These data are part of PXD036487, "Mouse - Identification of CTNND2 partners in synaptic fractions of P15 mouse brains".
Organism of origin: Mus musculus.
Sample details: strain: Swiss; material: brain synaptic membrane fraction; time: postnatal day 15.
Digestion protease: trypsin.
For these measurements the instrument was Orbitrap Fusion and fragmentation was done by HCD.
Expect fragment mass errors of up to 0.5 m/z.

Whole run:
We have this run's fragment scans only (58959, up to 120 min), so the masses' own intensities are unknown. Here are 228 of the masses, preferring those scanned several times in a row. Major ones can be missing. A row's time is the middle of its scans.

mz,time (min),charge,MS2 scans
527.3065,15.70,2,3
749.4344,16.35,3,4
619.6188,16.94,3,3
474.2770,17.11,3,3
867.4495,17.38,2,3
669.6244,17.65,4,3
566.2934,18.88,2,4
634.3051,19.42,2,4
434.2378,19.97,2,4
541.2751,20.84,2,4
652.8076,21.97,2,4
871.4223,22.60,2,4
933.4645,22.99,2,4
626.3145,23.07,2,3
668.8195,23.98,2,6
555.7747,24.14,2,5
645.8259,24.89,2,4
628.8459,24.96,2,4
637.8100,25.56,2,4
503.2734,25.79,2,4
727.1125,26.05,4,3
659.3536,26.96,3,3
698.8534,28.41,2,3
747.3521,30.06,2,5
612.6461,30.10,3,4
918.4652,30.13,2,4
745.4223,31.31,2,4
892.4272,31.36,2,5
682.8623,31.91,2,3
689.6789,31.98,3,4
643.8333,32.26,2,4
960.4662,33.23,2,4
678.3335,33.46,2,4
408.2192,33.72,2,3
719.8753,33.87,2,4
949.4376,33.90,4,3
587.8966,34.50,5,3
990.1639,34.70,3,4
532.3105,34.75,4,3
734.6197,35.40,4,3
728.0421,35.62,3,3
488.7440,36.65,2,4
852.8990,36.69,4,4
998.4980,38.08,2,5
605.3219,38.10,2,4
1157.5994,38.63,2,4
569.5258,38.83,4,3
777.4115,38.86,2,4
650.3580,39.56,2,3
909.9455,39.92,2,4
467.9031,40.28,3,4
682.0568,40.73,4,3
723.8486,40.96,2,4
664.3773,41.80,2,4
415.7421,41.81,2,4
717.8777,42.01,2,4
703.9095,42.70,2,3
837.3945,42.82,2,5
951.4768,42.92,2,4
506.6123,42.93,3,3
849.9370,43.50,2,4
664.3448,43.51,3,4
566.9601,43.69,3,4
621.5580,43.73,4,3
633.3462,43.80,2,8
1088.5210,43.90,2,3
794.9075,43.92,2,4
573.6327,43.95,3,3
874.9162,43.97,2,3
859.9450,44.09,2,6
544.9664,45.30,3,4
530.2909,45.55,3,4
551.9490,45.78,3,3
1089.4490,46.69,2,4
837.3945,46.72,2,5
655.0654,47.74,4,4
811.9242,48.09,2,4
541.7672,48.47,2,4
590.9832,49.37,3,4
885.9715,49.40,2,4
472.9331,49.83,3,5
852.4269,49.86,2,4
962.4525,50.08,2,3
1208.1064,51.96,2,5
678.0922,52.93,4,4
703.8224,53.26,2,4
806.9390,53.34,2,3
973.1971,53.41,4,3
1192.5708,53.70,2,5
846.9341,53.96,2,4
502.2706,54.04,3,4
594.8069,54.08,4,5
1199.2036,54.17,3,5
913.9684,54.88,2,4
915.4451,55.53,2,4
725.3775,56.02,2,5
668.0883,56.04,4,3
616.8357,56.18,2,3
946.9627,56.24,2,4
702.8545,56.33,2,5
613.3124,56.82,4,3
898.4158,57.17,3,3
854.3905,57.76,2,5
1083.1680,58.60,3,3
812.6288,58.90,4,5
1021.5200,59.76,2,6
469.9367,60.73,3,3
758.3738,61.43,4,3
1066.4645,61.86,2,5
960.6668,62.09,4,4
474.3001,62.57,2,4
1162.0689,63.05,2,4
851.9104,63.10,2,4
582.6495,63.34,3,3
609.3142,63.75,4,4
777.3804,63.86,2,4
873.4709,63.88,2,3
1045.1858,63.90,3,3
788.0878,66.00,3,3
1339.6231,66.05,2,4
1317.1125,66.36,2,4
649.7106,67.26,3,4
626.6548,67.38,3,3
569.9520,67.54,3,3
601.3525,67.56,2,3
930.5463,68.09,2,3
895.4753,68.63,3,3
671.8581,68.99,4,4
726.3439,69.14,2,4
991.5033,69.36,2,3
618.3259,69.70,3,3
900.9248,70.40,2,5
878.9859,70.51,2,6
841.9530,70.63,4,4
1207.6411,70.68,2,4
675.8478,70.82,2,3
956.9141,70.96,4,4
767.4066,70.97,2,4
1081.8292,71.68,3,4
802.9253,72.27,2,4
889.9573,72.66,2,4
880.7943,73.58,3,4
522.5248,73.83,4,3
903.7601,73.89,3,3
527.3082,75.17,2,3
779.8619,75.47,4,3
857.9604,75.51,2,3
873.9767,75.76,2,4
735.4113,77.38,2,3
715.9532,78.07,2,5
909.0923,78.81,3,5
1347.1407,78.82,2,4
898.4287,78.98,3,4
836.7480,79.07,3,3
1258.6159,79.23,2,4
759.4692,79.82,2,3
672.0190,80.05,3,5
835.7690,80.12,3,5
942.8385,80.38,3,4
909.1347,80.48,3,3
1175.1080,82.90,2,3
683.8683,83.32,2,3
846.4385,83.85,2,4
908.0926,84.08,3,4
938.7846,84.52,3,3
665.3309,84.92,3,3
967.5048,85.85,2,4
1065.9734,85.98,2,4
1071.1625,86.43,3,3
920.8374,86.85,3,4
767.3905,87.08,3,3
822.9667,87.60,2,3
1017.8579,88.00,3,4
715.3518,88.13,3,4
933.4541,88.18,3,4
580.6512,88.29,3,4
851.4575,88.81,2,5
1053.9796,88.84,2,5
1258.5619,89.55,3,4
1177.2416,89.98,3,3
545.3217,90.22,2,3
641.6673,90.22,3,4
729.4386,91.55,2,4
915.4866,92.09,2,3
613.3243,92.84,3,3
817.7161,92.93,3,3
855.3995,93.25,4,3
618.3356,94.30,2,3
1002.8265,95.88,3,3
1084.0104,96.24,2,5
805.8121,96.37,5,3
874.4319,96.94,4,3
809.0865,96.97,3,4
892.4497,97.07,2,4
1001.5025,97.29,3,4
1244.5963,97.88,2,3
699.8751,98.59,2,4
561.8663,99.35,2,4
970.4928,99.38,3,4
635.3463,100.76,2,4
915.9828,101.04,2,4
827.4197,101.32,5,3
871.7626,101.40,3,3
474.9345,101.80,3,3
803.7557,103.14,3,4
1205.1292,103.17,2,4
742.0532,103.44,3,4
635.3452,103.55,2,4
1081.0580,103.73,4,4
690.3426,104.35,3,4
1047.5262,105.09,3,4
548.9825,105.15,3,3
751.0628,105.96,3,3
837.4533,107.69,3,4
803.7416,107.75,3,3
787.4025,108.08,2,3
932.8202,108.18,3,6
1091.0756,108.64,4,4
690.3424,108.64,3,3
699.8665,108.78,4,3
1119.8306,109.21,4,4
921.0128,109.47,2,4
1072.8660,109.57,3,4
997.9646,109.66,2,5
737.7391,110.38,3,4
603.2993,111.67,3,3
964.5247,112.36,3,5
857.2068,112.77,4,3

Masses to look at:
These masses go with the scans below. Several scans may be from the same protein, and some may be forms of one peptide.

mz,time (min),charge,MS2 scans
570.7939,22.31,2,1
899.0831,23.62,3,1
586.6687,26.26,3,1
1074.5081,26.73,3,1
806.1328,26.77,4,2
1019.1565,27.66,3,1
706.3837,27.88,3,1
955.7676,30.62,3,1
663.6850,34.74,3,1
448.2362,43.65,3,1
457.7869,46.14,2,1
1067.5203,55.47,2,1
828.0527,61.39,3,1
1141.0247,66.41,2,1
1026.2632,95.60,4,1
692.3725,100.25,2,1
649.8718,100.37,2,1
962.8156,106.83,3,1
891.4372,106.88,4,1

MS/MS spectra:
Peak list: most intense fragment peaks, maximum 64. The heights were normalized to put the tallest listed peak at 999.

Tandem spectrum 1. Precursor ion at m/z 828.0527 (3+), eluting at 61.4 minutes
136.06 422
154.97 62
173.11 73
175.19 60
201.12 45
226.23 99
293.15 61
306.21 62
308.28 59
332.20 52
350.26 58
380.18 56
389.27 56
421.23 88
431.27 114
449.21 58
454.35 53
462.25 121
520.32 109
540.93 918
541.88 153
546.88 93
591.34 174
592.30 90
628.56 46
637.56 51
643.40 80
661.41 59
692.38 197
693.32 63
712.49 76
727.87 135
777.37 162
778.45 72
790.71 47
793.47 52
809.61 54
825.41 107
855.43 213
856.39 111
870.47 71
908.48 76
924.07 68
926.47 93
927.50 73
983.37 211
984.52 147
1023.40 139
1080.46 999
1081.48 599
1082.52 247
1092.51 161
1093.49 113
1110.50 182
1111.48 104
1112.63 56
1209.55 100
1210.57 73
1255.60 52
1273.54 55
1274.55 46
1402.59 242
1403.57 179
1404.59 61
Explained peaks:
y1 +R	175.19
y2 +M	306.21
y4 +GV	462.25
y6 +TE	692.38
y7 +Y	855.43
y8 +A	926.47
y9 +G	983.37
y10 +P	1080.46
y10(2+)	540.93
y11 +E	1209.55
b3 +VAH	308.28
b4 +I	421.23
b5 +V	520.32
b8 +AGE	777.37
b8(2+)	389.27
b9 +M	908.48
b10 +D	1023.40
b11 +S	1110.50
b12 +Y	1273.54
b12(2+)	637.56
b13 +E	1402.59
b11-18	1092.51
b11-18(2+)	546.88
b12-18	1255.60
b6 or y5	591.34
Imm-Y	136.06
y6 13C	693.32
b8 13C	778.45
y7 13C	856.39
y9 13C	984.52
y10 13C	1081.48
b11-18 13C	1093.49
b11 13C	1111.48
y11 13C	1210.57
b12 13C	1274.55
b13 13C	1403.57
Interpretation: VAHIVAGEMDSYEPGAYTEGVMR
Confidence in the match: near certain
Source protein: Catenin alpha-3 (Ctnna3, Q65CL1)

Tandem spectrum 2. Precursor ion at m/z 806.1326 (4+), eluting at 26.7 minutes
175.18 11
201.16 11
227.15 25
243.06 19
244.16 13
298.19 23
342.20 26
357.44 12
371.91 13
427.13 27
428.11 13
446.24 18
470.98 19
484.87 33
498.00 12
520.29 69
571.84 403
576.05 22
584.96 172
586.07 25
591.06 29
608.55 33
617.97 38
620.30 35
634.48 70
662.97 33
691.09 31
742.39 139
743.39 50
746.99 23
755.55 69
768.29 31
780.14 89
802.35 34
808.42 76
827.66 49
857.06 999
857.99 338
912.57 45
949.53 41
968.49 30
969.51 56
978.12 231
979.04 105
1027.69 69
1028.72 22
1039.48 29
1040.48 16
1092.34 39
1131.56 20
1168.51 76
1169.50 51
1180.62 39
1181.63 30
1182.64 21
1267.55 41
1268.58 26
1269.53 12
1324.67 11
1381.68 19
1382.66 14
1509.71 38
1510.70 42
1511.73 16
Explained peaks:
y4	446.24
y11	1131.56
y15(2+)	780.14
y16(2+) +G	808.42
y17(2+) +P	857.06
y17(3+)	571.84
y19(2+) +GQ	949.53
y20(2+) +G	978.12
y21(2+) +V	1027.69
b2 +VT	201.16
b6	742.39
b8 +PE	968.49
b8(2+)	484.87
b9 +A	1039.48
b10 +E	1168.51
b10(2+)	584.96
b11 +V	1267.55
b11(2+)	634.48
b12 +G	1324.67
b12(2+)	662.97
b13 +G	1381.68
b14 +Q	1509.71
b14(2+)	755.55
b6 13C	743.39
b9 13C	1040.48
b10 13C	1169.50
b11 13C	1268.58
b13 13C	1382.66
b14 13C	1510.70
Interpretation: VTREQQPEAEVGGQPGPSQDSTSHASDTVAR
Confidence in the match: near certain
Source protein: Kinase non-catalytic C-lobe domain-containing protein 1 (Kndc1, Q0KK55)

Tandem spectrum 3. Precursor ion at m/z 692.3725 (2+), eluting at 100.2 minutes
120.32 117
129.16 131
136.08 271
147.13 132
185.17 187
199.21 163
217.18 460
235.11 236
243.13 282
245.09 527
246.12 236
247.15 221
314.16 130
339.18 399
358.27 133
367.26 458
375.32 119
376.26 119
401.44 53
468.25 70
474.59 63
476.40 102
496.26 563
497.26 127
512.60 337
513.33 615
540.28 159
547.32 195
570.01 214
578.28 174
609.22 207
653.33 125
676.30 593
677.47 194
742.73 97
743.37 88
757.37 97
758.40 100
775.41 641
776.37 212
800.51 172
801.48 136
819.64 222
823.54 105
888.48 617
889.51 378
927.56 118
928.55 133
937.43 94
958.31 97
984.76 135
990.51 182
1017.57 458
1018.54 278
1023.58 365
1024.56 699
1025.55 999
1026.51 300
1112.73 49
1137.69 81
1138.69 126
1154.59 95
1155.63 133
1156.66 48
Explained peaks:
y1 +K	147.13
y3 +DL	375.32
y4 +T	476.40
y5 +A	547.32
y6 +E	676.30
y7 +V	775.41
y8 +L	888.48
y9 +E	1017.57
b4	367.26
b5 +E	496.26
b6 +L	609.22
y1-18	129.16
y2-17	243.13
y3-17	358.27
y7-18	757.37
y7-17	758.40
y10-18	1112.73
a5	468.25
b5 13C	497.26
y6 13C	677.47
y7 13C	776.37
y8 13C	889.51
y9 13C	1018.54
Interpretation: [Gln->pyro-Glu]-QAALELVEATDLK
Confidence in the match: near certain
Source protein: Kinase non-catalytic C-lobe domain-containing protein 1 (Kndc1, Q0KK55)

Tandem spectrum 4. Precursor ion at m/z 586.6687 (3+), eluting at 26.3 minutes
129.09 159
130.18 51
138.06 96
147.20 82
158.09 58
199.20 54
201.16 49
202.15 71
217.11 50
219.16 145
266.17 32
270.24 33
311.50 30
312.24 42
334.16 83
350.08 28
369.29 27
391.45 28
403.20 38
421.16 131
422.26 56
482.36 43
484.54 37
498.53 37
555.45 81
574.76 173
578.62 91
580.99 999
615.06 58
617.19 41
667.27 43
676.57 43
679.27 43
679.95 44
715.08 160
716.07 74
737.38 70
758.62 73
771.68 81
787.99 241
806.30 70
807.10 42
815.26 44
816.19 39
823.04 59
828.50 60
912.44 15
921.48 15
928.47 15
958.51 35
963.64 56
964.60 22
Explained peaks:
y1 +K	147.20
y8	963.64
y8(2+)	482.36
y10(2+) +HK	615.06
y12(2+) +AE	715.08
y13(2+) +I	771.68
y14(2+) +S	815.26
b2 +ES	217.11
b6	667.27
b6(2+)	334.16
y1-18	129.09
b3-18	312.24
prec-18(3+)	580.99
y8 13C	964.60
Interpretation: ESIAEHKPHIDKILK
Confidence in the match: near certain
Source protein: Microtubule-actin cross-linking factor 1, isoforms 1/2/3/4 (Macf1, Q9QXZ0)

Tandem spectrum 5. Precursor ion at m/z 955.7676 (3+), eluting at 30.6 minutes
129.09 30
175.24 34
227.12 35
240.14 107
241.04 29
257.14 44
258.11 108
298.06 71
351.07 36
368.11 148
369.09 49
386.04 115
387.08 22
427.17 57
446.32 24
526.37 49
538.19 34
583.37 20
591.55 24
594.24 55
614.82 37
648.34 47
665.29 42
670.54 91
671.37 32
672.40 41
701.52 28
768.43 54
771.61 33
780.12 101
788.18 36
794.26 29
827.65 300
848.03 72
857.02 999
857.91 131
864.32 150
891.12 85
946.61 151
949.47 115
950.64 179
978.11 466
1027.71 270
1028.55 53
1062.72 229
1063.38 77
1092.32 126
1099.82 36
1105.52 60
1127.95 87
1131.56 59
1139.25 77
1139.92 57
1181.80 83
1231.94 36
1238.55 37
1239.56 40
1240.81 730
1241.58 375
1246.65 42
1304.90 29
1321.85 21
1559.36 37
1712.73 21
Compared with scan 2, this peptide measures about 356.22 Da lighter. Recurring here: scan 2's y4, y11, y15(2+), y17(2+), y19(2+), y20(2+) and y21(2+). Shifted by that mass: that scan's b6 to 386.04 (b3 here).
Explained peaks:
y1 +R	175.24
y4 +TVA	446.32
y6 +SD	648.34
y11	1131.56
y12 +D	1246.65
y15(2+) +PSQ	780.12
y17 +PG	1712.73
y17(2+)	857.02
y19(2+) +GQ	949.47
y20(2+) +G	978.11
y21(2+) +V	1027.71
y22(2+) +E	1092.32
y23(2+) +A	1127.95
y25(2+) +PE	1240.81
y25(3+)	827.65
y26(2+) +Q	1304.90
b2 +EQ	258.11
b3 +Q	386.04
y17-18(2+)	848.03
y26-18(3+)	864.32
b2-18	240.14
b3-18	368.11
b5-18	594.24
b6-18	665.29
b7-18	794.26
b3 13C	387.08
Interpretation: EQQPEAEVGGQPGPSQDSTSHASDTVAR
Confidence in the match: near certain
Source protein: Kinase non-catalytic C-lobe domain-containing protein 1 (Kndc1, Q0KK55)

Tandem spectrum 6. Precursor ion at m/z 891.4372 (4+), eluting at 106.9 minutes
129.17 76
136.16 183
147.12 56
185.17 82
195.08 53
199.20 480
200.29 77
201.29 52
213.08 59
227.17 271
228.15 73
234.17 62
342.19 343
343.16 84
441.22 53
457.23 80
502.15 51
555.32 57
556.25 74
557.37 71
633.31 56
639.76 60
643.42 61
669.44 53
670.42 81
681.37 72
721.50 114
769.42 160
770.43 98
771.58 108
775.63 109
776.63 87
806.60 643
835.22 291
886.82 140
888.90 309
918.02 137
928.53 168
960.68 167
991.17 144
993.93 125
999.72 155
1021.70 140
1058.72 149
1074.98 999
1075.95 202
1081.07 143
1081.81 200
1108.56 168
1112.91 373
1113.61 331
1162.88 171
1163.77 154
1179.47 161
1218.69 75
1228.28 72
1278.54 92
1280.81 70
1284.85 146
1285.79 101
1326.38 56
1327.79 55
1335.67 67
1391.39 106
Explained peaks:
y1 +K	147.12
y2 +S	234.17
y5 +HYF	681.37
y8 +TYY	1108.56
y9 +A	1179.47
y10 +V	1278.54
y10(2+)	639.76
y11(2+) +Y	721.50
y15(2+)	928.53
y19(2+)	1162.88
y21(2+) +DQ	1284.85
y23(2+) +NV	1391.39
y27(3+)	1074.98
y28(3+) +D	1112.91
b2 +LL	227.17
b3 +D	342.19
b12	1335.67
b22(2+)	1228.28
y1-18	129.17
b16-18(2+)	888.90
a2	199.20
Imm-Y	136.16
Interpretation: LLDPEDVNVDQPDEKSIITYVATYYHYFSK
Confidence in the match: near certain
Source protein: Spectrin beta chain (Sptbn2, Q68FG2)

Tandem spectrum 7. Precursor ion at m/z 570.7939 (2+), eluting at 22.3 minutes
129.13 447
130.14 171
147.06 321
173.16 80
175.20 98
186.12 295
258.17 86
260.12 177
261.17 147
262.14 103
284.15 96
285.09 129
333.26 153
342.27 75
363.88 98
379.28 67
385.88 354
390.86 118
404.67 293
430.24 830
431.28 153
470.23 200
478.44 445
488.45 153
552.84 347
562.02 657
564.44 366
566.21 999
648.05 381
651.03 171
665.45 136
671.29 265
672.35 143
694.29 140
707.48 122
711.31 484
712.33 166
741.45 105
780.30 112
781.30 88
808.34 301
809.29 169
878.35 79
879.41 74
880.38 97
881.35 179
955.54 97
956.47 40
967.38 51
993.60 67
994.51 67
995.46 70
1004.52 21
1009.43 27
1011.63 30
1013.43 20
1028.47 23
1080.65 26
Explained peaks:
y1 +K	147.06
y4 +PGE	430.24
y6 +QI	671.29
y7 +H	808.34
y8 +F	955.54
y8(2+)	478.44
b2 +AN	186.12
b4 +FH	470.23
b6 +QI	711.31
y1-18	129.13
y2-18	258.17
b6-17	694.29
y3 or b3	333.26
y7(2+) or b7(2+)	404.67
prec-18(2+)	562.02
y4 13C	431.28
y6 13C	672.35
b6 13C	712.33
y7 13C	809.29
y8 13C	956.47
Interpretation: ANFHQIPGEK
Confidence in the match: near certain
Source protein: Kinase non-catalytic C-lobe domain-containing protein 1 (Kndc1, Q0KK55)

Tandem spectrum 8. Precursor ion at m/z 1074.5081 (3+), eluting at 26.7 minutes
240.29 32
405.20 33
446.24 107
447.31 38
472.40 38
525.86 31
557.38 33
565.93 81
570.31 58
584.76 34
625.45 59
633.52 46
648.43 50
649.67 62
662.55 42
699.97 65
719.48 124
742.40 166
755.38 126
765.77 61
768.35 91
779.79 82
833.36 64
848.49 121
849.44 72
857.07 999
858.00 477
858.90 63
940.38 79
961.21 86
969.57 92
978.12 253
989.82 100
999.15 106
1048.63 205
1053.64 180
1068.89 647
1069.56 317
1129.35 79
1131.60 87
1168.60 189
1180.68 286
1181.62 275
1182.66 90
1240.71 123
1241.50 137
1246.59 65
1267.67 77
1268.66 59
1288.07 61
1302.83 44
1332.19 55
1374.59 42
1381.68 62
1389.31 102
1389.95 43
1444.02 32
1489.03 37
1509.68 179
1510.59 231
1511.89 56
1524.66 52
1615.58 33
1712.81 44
The same neutral mass as scan 2, in a different charge state and at about the same time. Recurring here: scan 2's b13, b14, b14(2+), y4, y11, y15(2+), y17(2+) and y20(2+).
Explained peaks:
y4	446.24
y6 +SD	648.43
y7 +A	719.48
y9(2+) +SH	472.40
y11 +ST	1131.60
y12 +D	1246.59
y13 +Q	1374.59
y15(2+) +PS	779.79
y17 +PG	1712.81
y17(2+)	857.07
y20(2+) +GGQ	978.12
y25(2+)	1240.71
b6	742.40
b10	1168.60
b10(2+)	584.76
b11 +V	1267.67
b13 +GG	1381.68
b14 +Q	1509.68
b14(2+)	755.38
b25(2+)	1288.07
prec-18(3+)	1068.89
y4 13C	447.31
b11 13C	1268.66
Interpretation: VTREQQPEAEVGGQPGPSQDSTSHASDTVAR
Confidence in the match: near certain
Source protein: Kinase non-catalytic C-lobe domain-containing protein 1 (Kndc1, Q0KK55)

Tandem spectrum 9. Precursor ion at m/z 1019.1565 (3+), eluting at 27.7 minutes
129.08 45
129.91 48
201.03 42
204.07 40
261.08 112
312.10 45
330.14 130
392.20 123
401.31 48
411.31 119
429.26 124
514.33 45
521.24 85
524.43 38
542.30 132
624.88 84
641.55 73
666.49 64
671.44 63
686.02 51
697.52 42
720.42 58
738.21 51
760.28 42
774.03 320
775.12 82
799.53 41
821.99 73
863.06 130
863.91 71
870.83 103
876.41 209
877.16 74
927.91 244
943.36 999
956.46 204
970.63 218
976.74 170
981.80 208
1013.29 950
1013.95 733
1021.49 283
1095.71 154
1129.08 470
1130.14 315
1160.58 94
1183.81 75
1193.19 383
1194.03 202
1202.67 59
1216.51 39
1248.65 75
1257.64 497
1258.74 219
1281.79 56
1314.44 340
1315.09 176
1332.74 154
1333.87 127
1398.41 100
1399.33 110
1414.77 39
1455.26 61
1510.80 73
Explained peaks: none
Interpretation: none found

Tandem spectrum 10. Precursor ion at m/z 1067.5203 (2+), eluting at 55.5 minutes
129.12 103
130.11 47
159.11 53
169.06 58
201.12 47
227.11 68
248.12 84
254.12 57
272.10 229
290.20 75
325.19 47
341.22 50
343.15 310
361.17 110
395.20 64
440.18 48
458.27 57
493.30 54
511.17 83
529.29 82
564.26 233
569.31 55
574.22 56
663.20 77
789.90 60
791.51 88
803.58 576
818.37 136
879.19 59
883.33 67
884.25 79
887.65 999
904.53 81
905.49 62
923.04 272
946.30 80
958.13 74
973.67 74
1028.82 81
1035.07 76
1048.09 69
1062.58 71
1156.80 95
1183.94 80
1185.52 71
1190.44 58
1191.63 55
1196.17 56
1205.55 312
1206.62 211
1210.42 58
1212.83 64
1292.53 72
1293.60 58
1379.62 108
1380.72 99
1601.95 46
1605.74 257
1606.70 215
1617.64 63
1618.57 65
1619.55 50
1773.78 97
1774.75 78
Explained peaks:
y2 +TK	248.12
y5 +SND	564.26
y6 +V	663.20
y7 +Q	791.51
y8 +L	904.53
y11 +PGF	1205.55
y12 +S	1292.53
y13 +S	1379.62
y15 +PE	1605.74
y15(2+)	803.58
y17 +PA	1773.78
y17(2+)	887.65
y18(2+) +A	923.04
y19(2+) +T	973.67
b3 +STT	290.20
b4 +A	361.17
b5 +P	458.27
b6 +A	529.29
y1-18	129.12
b3-18	272.10
b4-18	343.15
b5-18	440.18
b6-18	511.17
y11 13C	1206.62
y12 13C	1293.60
y13 13C	1380.72
y15 13C	1606.70
y17 13C	1774.75
Interpretation: STTAPAPESSPGFLQVSNDTK
Confidence in the match: near certain
Source protein: Kinase non-catalytic C-lobe domain-containing protein 1 (Kndc1, Q0KK55)

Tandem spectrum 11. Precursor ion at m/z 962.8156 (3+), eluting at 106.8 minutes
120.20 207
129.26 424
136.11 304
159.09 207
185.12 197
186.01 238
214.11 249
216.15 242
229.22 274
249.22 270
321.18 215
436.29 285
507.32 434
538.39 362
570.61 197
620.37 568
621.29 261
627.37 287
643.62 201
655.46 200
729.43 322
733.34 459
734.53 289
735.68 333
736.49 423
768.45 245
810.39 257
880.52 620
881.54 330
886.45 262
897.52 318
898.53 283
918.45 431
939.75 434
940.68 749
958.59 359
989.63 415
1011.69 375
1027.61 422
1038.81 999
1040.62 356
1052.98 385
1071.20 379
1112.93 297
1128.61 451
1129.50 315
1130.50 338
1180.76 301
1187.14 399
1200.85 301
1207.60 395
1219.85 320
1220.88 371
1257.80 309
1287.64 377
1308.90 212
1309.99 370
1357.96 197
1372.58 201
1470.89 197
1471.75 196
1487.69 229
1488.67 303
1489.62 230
Explained peaks:
y3 +SSK	321.18
y4 +D	436.29
y5 +A	507.32
y6 +I	620.37
y7 +I	733.34
y8 +F	880.52
y9 +F	1027.61
y10 +T	1128.61
y11 +E	1257.80
y12 +D	1372.58
y13 +D	1487.69
b4(2+)	214.11
b6 +ND	655.46
b7 +I	768.45
b8 +E	897.52
y2-18	216.15
a6	627.37
Imm-F	120.20
y6 13C	621.29
y8 13C	881.54
y10 13C	1129.50
Interpretation: ISKPNDIELFEIDDETFFIIADSSK
Confidence in the match: near certain
Source protein: Leucine-rich repeat LGI family member 2 (Lgi2, Q8K4Z0)

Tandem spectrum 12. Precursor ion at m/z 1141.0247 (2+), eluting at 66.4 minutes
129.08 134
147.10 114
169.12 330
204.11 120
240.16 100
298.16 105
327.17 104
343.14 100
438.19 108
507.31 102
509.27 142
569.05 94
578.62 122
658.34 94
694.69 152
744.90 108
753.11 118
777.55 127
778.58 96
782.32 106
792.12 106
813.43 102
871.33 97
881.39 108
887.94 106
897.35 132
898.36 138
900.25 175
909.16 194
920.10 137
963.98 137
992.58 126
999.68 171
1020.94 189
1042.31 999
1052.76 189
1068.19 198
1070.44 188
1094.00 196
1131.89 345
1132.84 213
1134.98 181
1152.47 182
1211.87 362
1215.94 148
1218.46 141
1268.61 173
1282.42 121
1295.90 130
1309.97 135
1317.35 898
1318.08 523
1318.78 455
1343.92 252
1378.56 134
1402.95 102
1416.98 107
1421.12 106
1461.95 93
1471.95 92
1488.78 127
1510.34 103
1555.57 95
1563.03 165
Explained peaks: none
Interpretation: no peptide assigned

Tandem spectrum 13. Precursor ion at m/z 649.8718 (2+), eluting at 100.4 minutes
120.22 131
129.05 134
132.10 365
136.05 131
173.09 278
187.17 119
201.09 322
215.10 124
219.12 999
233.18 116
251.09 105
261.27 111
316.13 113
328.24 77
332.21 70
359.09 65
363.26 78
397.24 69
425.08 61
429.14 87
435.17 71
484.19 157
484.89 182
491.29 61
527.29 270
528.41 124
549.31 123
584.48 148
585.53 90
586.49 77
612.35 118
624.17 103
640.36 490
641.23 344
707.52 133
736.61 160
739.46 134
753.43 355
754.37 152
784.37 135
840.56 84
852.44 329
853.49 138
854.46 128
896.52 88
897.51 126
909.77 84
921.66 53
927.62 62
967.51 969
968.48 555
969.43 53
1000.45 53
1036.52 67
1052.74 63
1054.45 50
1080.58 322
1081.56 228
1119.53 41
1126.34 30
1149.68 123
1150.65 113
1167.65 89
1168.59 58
Explained peaks:
y1 +L	132.10
y2 +S	219.12
y3 +L	332.21
b2 +IF	261.27
b4 +EH	527.29
b5 +I	640.36
b6 +I	753.43
b7 +V	852.44
b8 +D	967.51
b9 +L	1080.58
b10 +S	1167.65
y2-18	201.09
y4-18	429.14
b10-18	1149.68
a2	233.18
a5	612.35
b10(2+) or y10-18(2+)	584.48
Imm-F	120.22
b4 13C	528.41
b6 13C	754.37
b7 13C	853.49
b8 13C	968.48
b9 13C	1081.56
b10-18 13C	1150.65
b10 13C	1168.59
Interpretation: IFEHIIVDLSL
Confidence in the match: near certain
Source protein: Leucine-rich repeat LGI family member 2 (Lgi2, Q8K4Z0)

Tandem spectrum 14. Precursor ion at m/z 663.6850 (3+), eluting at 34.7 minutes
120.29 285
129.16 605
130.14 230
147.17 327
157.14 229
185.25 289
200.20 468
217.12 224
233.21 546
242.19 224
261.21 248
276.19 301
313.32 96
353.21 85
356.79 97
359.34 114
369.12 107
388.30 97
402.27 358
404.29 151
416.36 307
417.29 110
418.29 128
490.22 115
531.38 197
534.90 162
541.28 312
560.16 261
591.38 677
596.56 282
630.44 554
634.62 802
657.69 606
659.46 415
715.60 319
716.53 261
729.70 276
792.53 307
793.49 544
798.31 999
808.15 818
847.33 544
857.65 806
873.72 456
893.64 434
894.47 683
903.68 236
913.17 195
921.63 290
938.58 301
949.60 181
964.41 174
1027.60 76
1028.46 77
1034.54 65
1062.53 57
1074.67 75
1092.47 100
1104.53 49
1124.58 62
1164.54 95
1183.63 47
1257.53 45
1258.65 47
Explained peaks:
y1 +K	147.17
y7	847.33
y13(2+)	793.49
y14(2+) +Q	857.65
y15(2+) +Q	921.63
b2 +FQ	276.19
b3 +Q	404.29
y1-18	129.16
y2-18	242.19
b9-18	1124.58
prec-18(3+)	657.69
Interpretation: FQQLQLQQQEKESNLK
Confidence in the match: very likely
Source protein: Microtubule-actin cross-linking factor 1, isoforms 1/2/3/4 (Macf1, Q9QXZ0)

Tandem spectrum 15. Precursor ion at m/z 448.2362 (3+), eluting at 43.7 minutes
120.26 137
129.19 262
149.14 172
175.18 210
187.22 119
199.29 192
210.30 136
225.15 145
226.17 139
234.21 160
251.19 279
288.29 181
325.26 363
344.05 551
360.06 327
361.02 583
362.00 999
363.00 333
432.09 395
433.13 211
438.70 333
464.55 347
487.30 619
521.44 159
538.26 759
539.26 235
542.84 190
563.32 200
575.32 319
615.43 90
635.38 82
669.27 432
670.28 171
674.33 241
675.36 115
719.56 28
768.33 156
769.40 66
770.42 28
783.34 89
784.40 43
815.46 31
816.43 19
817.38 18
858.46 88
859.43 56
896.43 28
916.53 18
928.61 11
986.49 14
Explained peaks:
y1 +R	175.18
y4 +SEF	538.26
y5 +M	669.27
y6 +V	768.33
y7 +Q	896.43
y10(2+) +HPV	615.43
b2 +IH	251.19
b5 +PVQ	575.32
b5(2+)	288.29
b6 +V	674.33
y4 13C	539.26
y5 13C	670.28
b6 13C	675.36
y6 13C	769.40
Interpretation: IHPVQVMSEFR
Confidence in the match: near certain
Source protein: Catenin alpha-3 (Ctnna3, Q65CL1)

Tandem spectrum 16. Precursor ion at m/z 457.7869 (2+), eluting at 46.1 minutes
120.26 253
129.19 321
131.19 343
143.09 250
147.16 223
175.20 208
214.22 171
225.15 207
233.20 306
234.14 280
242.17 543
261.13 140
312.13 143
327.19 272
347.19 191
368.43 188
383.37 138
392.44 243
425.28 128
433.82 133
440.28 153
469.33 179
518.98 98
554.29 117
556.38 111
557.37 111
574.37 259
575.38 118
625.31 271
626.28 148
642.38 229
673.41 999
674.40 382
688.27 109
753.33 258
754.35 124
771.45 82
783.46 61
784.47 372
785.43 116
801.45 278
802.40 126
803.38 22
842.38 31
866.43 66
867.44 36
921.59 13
Explained peaks:
y1 +K	147.16
y2 +S	234.14
y3 +L	347.19
y5 +NL	574.37
y6 +V	673.41
y7 +Q	801.45
b2 +LQ	242.17
y1-18	129.19
y5-18	556.38
y7-18	783.46
y7-17	784.47
b2-17	225.15
a2	214.22
y5 13C	575.38
y6 13C	674.40
y7-17 13C	785.43
y7 13C	802.40
Interpretation: LQVNLLSK
Confidence in the match: very likely
Source protein: Kinase non-catalytic C-lobe domain-containing protein 1 (Kndc1, Q0KK55)

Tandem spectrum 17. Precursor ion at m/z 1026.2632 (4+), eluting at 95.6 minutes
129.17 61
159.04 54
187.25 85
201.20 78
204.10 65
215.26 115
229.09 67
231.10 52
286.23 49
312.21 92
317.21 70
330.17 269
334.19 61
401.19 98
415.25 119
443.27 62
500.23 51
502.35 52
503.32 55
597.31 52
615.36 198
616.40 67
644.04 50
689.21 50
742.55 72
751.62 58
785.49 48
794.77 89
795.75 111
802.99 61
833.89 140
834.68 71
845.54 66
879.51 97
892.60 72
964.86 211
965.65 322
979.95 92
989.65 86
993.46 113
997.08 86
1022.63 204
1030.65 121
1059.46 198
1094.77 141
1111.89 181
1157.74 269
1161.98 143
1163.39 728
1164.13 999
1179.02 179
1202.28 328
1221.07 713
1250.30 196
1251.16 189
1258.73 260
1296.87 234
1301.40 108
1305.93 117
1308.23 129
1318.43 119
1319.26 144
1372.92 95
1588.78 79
Explained peaks:
y2 +GK	204.10
y3 +L	317.21
y4 +W	503.32
y11(2+)	689.21
y13 +PD	1588.78
y14(2+) +T	845.54
y17(2+) +PAA	964.86
y20(2+) +GSD	1094.77
y23(2+) +PTL	1250.30
y23(3+)	833.89
y32(3+)	1163.39
y34(3+) +GD	1221.07
y35(3+) +L	1258.73
y36(3+) +D	1296.87
b2 +LT	215.26
b3 +D	330.17
b4 +L	443.27
b5 +G	500.23
b6 +D	615.36
b26(2+)	1305.93
y1-18	129.17
b3-18	312.21
b6-18	597.31
a4	415.25
a2 or y2-17	187.25
y18(2+) or y8-17	1022.63
Imm-W	159.04
b6 13C	616.40
Interpretation: LTDLGDPSEPVHLQTPTLGSDPAATPDLSHNQFFWLGK
Confidence in the match: near certain
Source protein: Phospholipase D2 (Pld2, P97813)

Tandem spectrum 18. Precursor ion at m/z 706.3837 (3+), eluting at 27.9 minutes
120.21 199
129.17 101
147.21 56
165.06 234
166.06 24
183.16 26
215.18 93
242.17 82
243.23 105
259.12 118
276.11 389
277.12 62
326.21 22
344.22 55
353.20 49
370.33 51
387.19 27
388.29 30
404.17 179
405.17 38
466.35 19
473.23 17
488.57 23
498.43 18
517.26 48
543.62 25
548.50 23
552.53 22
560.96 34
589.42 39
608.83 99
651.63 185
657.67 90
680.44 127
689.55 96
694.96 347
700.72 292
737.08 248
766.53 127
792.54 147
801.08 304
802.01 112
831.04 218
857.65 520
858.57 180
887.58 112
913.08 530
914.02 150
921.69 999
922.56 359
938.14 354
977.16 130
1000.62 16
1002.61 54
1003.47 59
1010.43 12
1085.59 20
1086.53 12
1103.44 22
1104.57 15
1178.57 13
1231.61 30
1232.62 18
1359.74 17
Compared with scan 14, the neutral mass is about 128.10 Da heavier. Shared peaks include that scan's b2, b3 and y1. Moved by the same mass, divided by the ion's charge: scan 14's y13(2+) to 857.65 (y14(2+) here), y14(2+) to 921.69 (y15(2+) here).
Explained peaks:
y1 +K	147.21
y3 +LK	388.29
y5 +SN	589.42
y8(2+) +EKE	488.57
y9 +Q	1103.44
y9(2+)	552.53
y10 +Q	1231.61
y11 +Q	1359.74
y11(2+)	680.44
y12(2+) +L	737.08
y13(2+) +Q	801.08
y14(2+) +L	857.65
y15(2+) +Q	921.69
b2 +FQ	276.11
b3 +Q	404.17
b4 +L	517.26
y1-18	129.17
y3-18	370.33
y9-18	1085.59
y15-18(3+)	608.83
b3-17	387.19
b2-17 or b4(2+)	259.12
y16(3+) or b16(3+)	657.67
Imm-F	120.21
b3 13C	405.17
y9-18 13C	1086.53
y9 13C	1104.57
y10 13C	1232.62
Interpretation: FQQLQLQQQEKESNLKK
Confidence in the match: near certain
Source protein: Microtubule-actin cross-linking factor 1, isoforms 1/2/3/4 (Macf1, Q9QXZ0)

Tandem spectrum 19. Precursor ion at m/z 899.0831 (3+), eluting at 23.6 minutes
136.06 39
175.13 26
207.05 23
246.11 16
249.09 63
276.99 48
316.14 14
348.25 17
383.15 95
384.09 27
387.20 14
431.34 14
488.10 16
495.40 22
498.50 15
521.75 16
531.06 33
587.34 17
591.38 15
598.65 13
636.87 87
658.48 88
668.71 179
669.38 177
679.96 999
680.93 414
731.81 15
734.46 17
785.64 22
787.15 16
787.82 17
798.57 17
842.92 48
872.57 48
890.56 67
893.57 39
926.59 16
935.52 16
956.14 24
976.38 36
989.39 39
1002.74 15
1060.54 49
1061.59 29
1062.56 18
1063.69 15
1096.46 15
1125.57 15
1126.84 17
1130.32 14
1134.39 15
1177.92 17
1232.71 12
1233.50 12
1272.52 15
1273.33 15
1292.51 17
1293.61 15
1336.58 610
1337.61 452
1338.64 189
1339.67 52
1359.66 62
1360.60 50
Explained peaks: none
Interpretation: no confident match

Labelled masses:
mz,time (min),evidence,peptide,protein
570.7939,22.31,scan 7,ANFHQIPGEK,Kndc1
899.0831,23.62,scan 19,unassigned,-
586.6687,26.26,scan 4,ESIAEHKPHIDKILK,Macf1
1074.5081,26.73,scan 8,VTREQQPEAEVGGQPGPSQDSTSHASDTVAR,Kndc1
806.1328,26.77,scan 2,VTREQQPEAEVGGQPGPSQDSTSHASDTVAR,Kndc1
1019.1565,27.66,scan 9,unassigned,-
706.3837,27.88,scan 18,FQQLQLQQQEKESNLKK,Macf1
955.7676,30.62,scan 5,EQQPEAEVGGQPGPSQDSTSHASDTVAR,Kndc1
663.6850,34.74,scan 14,FQQLQLQQQEKESNLK,Macf1
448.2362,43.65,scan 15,IHPVQVMSEFR,Ctnna3
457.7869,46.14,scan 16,LQVNLLSK,Kndc1
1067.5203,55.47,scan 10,STTAPAPESSPGFLQVSNDTK,Kndc1
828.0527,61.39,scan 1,VAHIVAGEMDSYEPGAYTEGVMR,Ctnna3
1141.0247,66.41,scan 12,unassigned,-
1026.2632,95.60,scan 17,LTDLGDPSEPVHLQTPTLGSDPAATPDLSHNQFFWLGK,Pld2
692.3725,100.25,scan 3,[Gln->pyro-Glu]-QAALELVEATDLK,Kndc1
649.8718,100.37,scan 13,IFEHIIVDLSL,Lgi2
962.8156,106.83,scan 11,ISKPNDIELFEIDDETFFIIADSSK,Lgi2
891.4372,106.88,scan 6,LLDPEDVNVDQPDEKSIITYVATYYHYFSK,Sptbn2

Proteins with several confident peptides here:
- Scans 1 and 15: 2 peptides of Catenin alpha-3 (Ctnna3, Q65CL1). These scans cover residues 547-569 and 880-890 of its 895 residues.
- Scans 2, 3, 5, 7, 8, 10 and 16: 6 peptides of Kinase non-catalytic C-lobe domain-containing protein 1 (Kndc1, Q0KK55). These scans cover residues 637-657, 730-742, 1028-1058, 1553-1560 and 1716-1725 of its 1742 residues.
- Scans 4, 14 and 18: 3 peptides of Microtubule-actin cross-linking factor 1, isoforms 1/2/3/4 (Macf1, Q9QXZ0). These scans cover residues 4164-4180 and 5787-5801 of its 7354 residues.
- Scans 11 and 13: 2 peptides of Leucine-rich repeat LGI family member 2 (Lgi2, Q8K4Z0). These scans cover residues 328-352 and 540-550 of its 550 residues.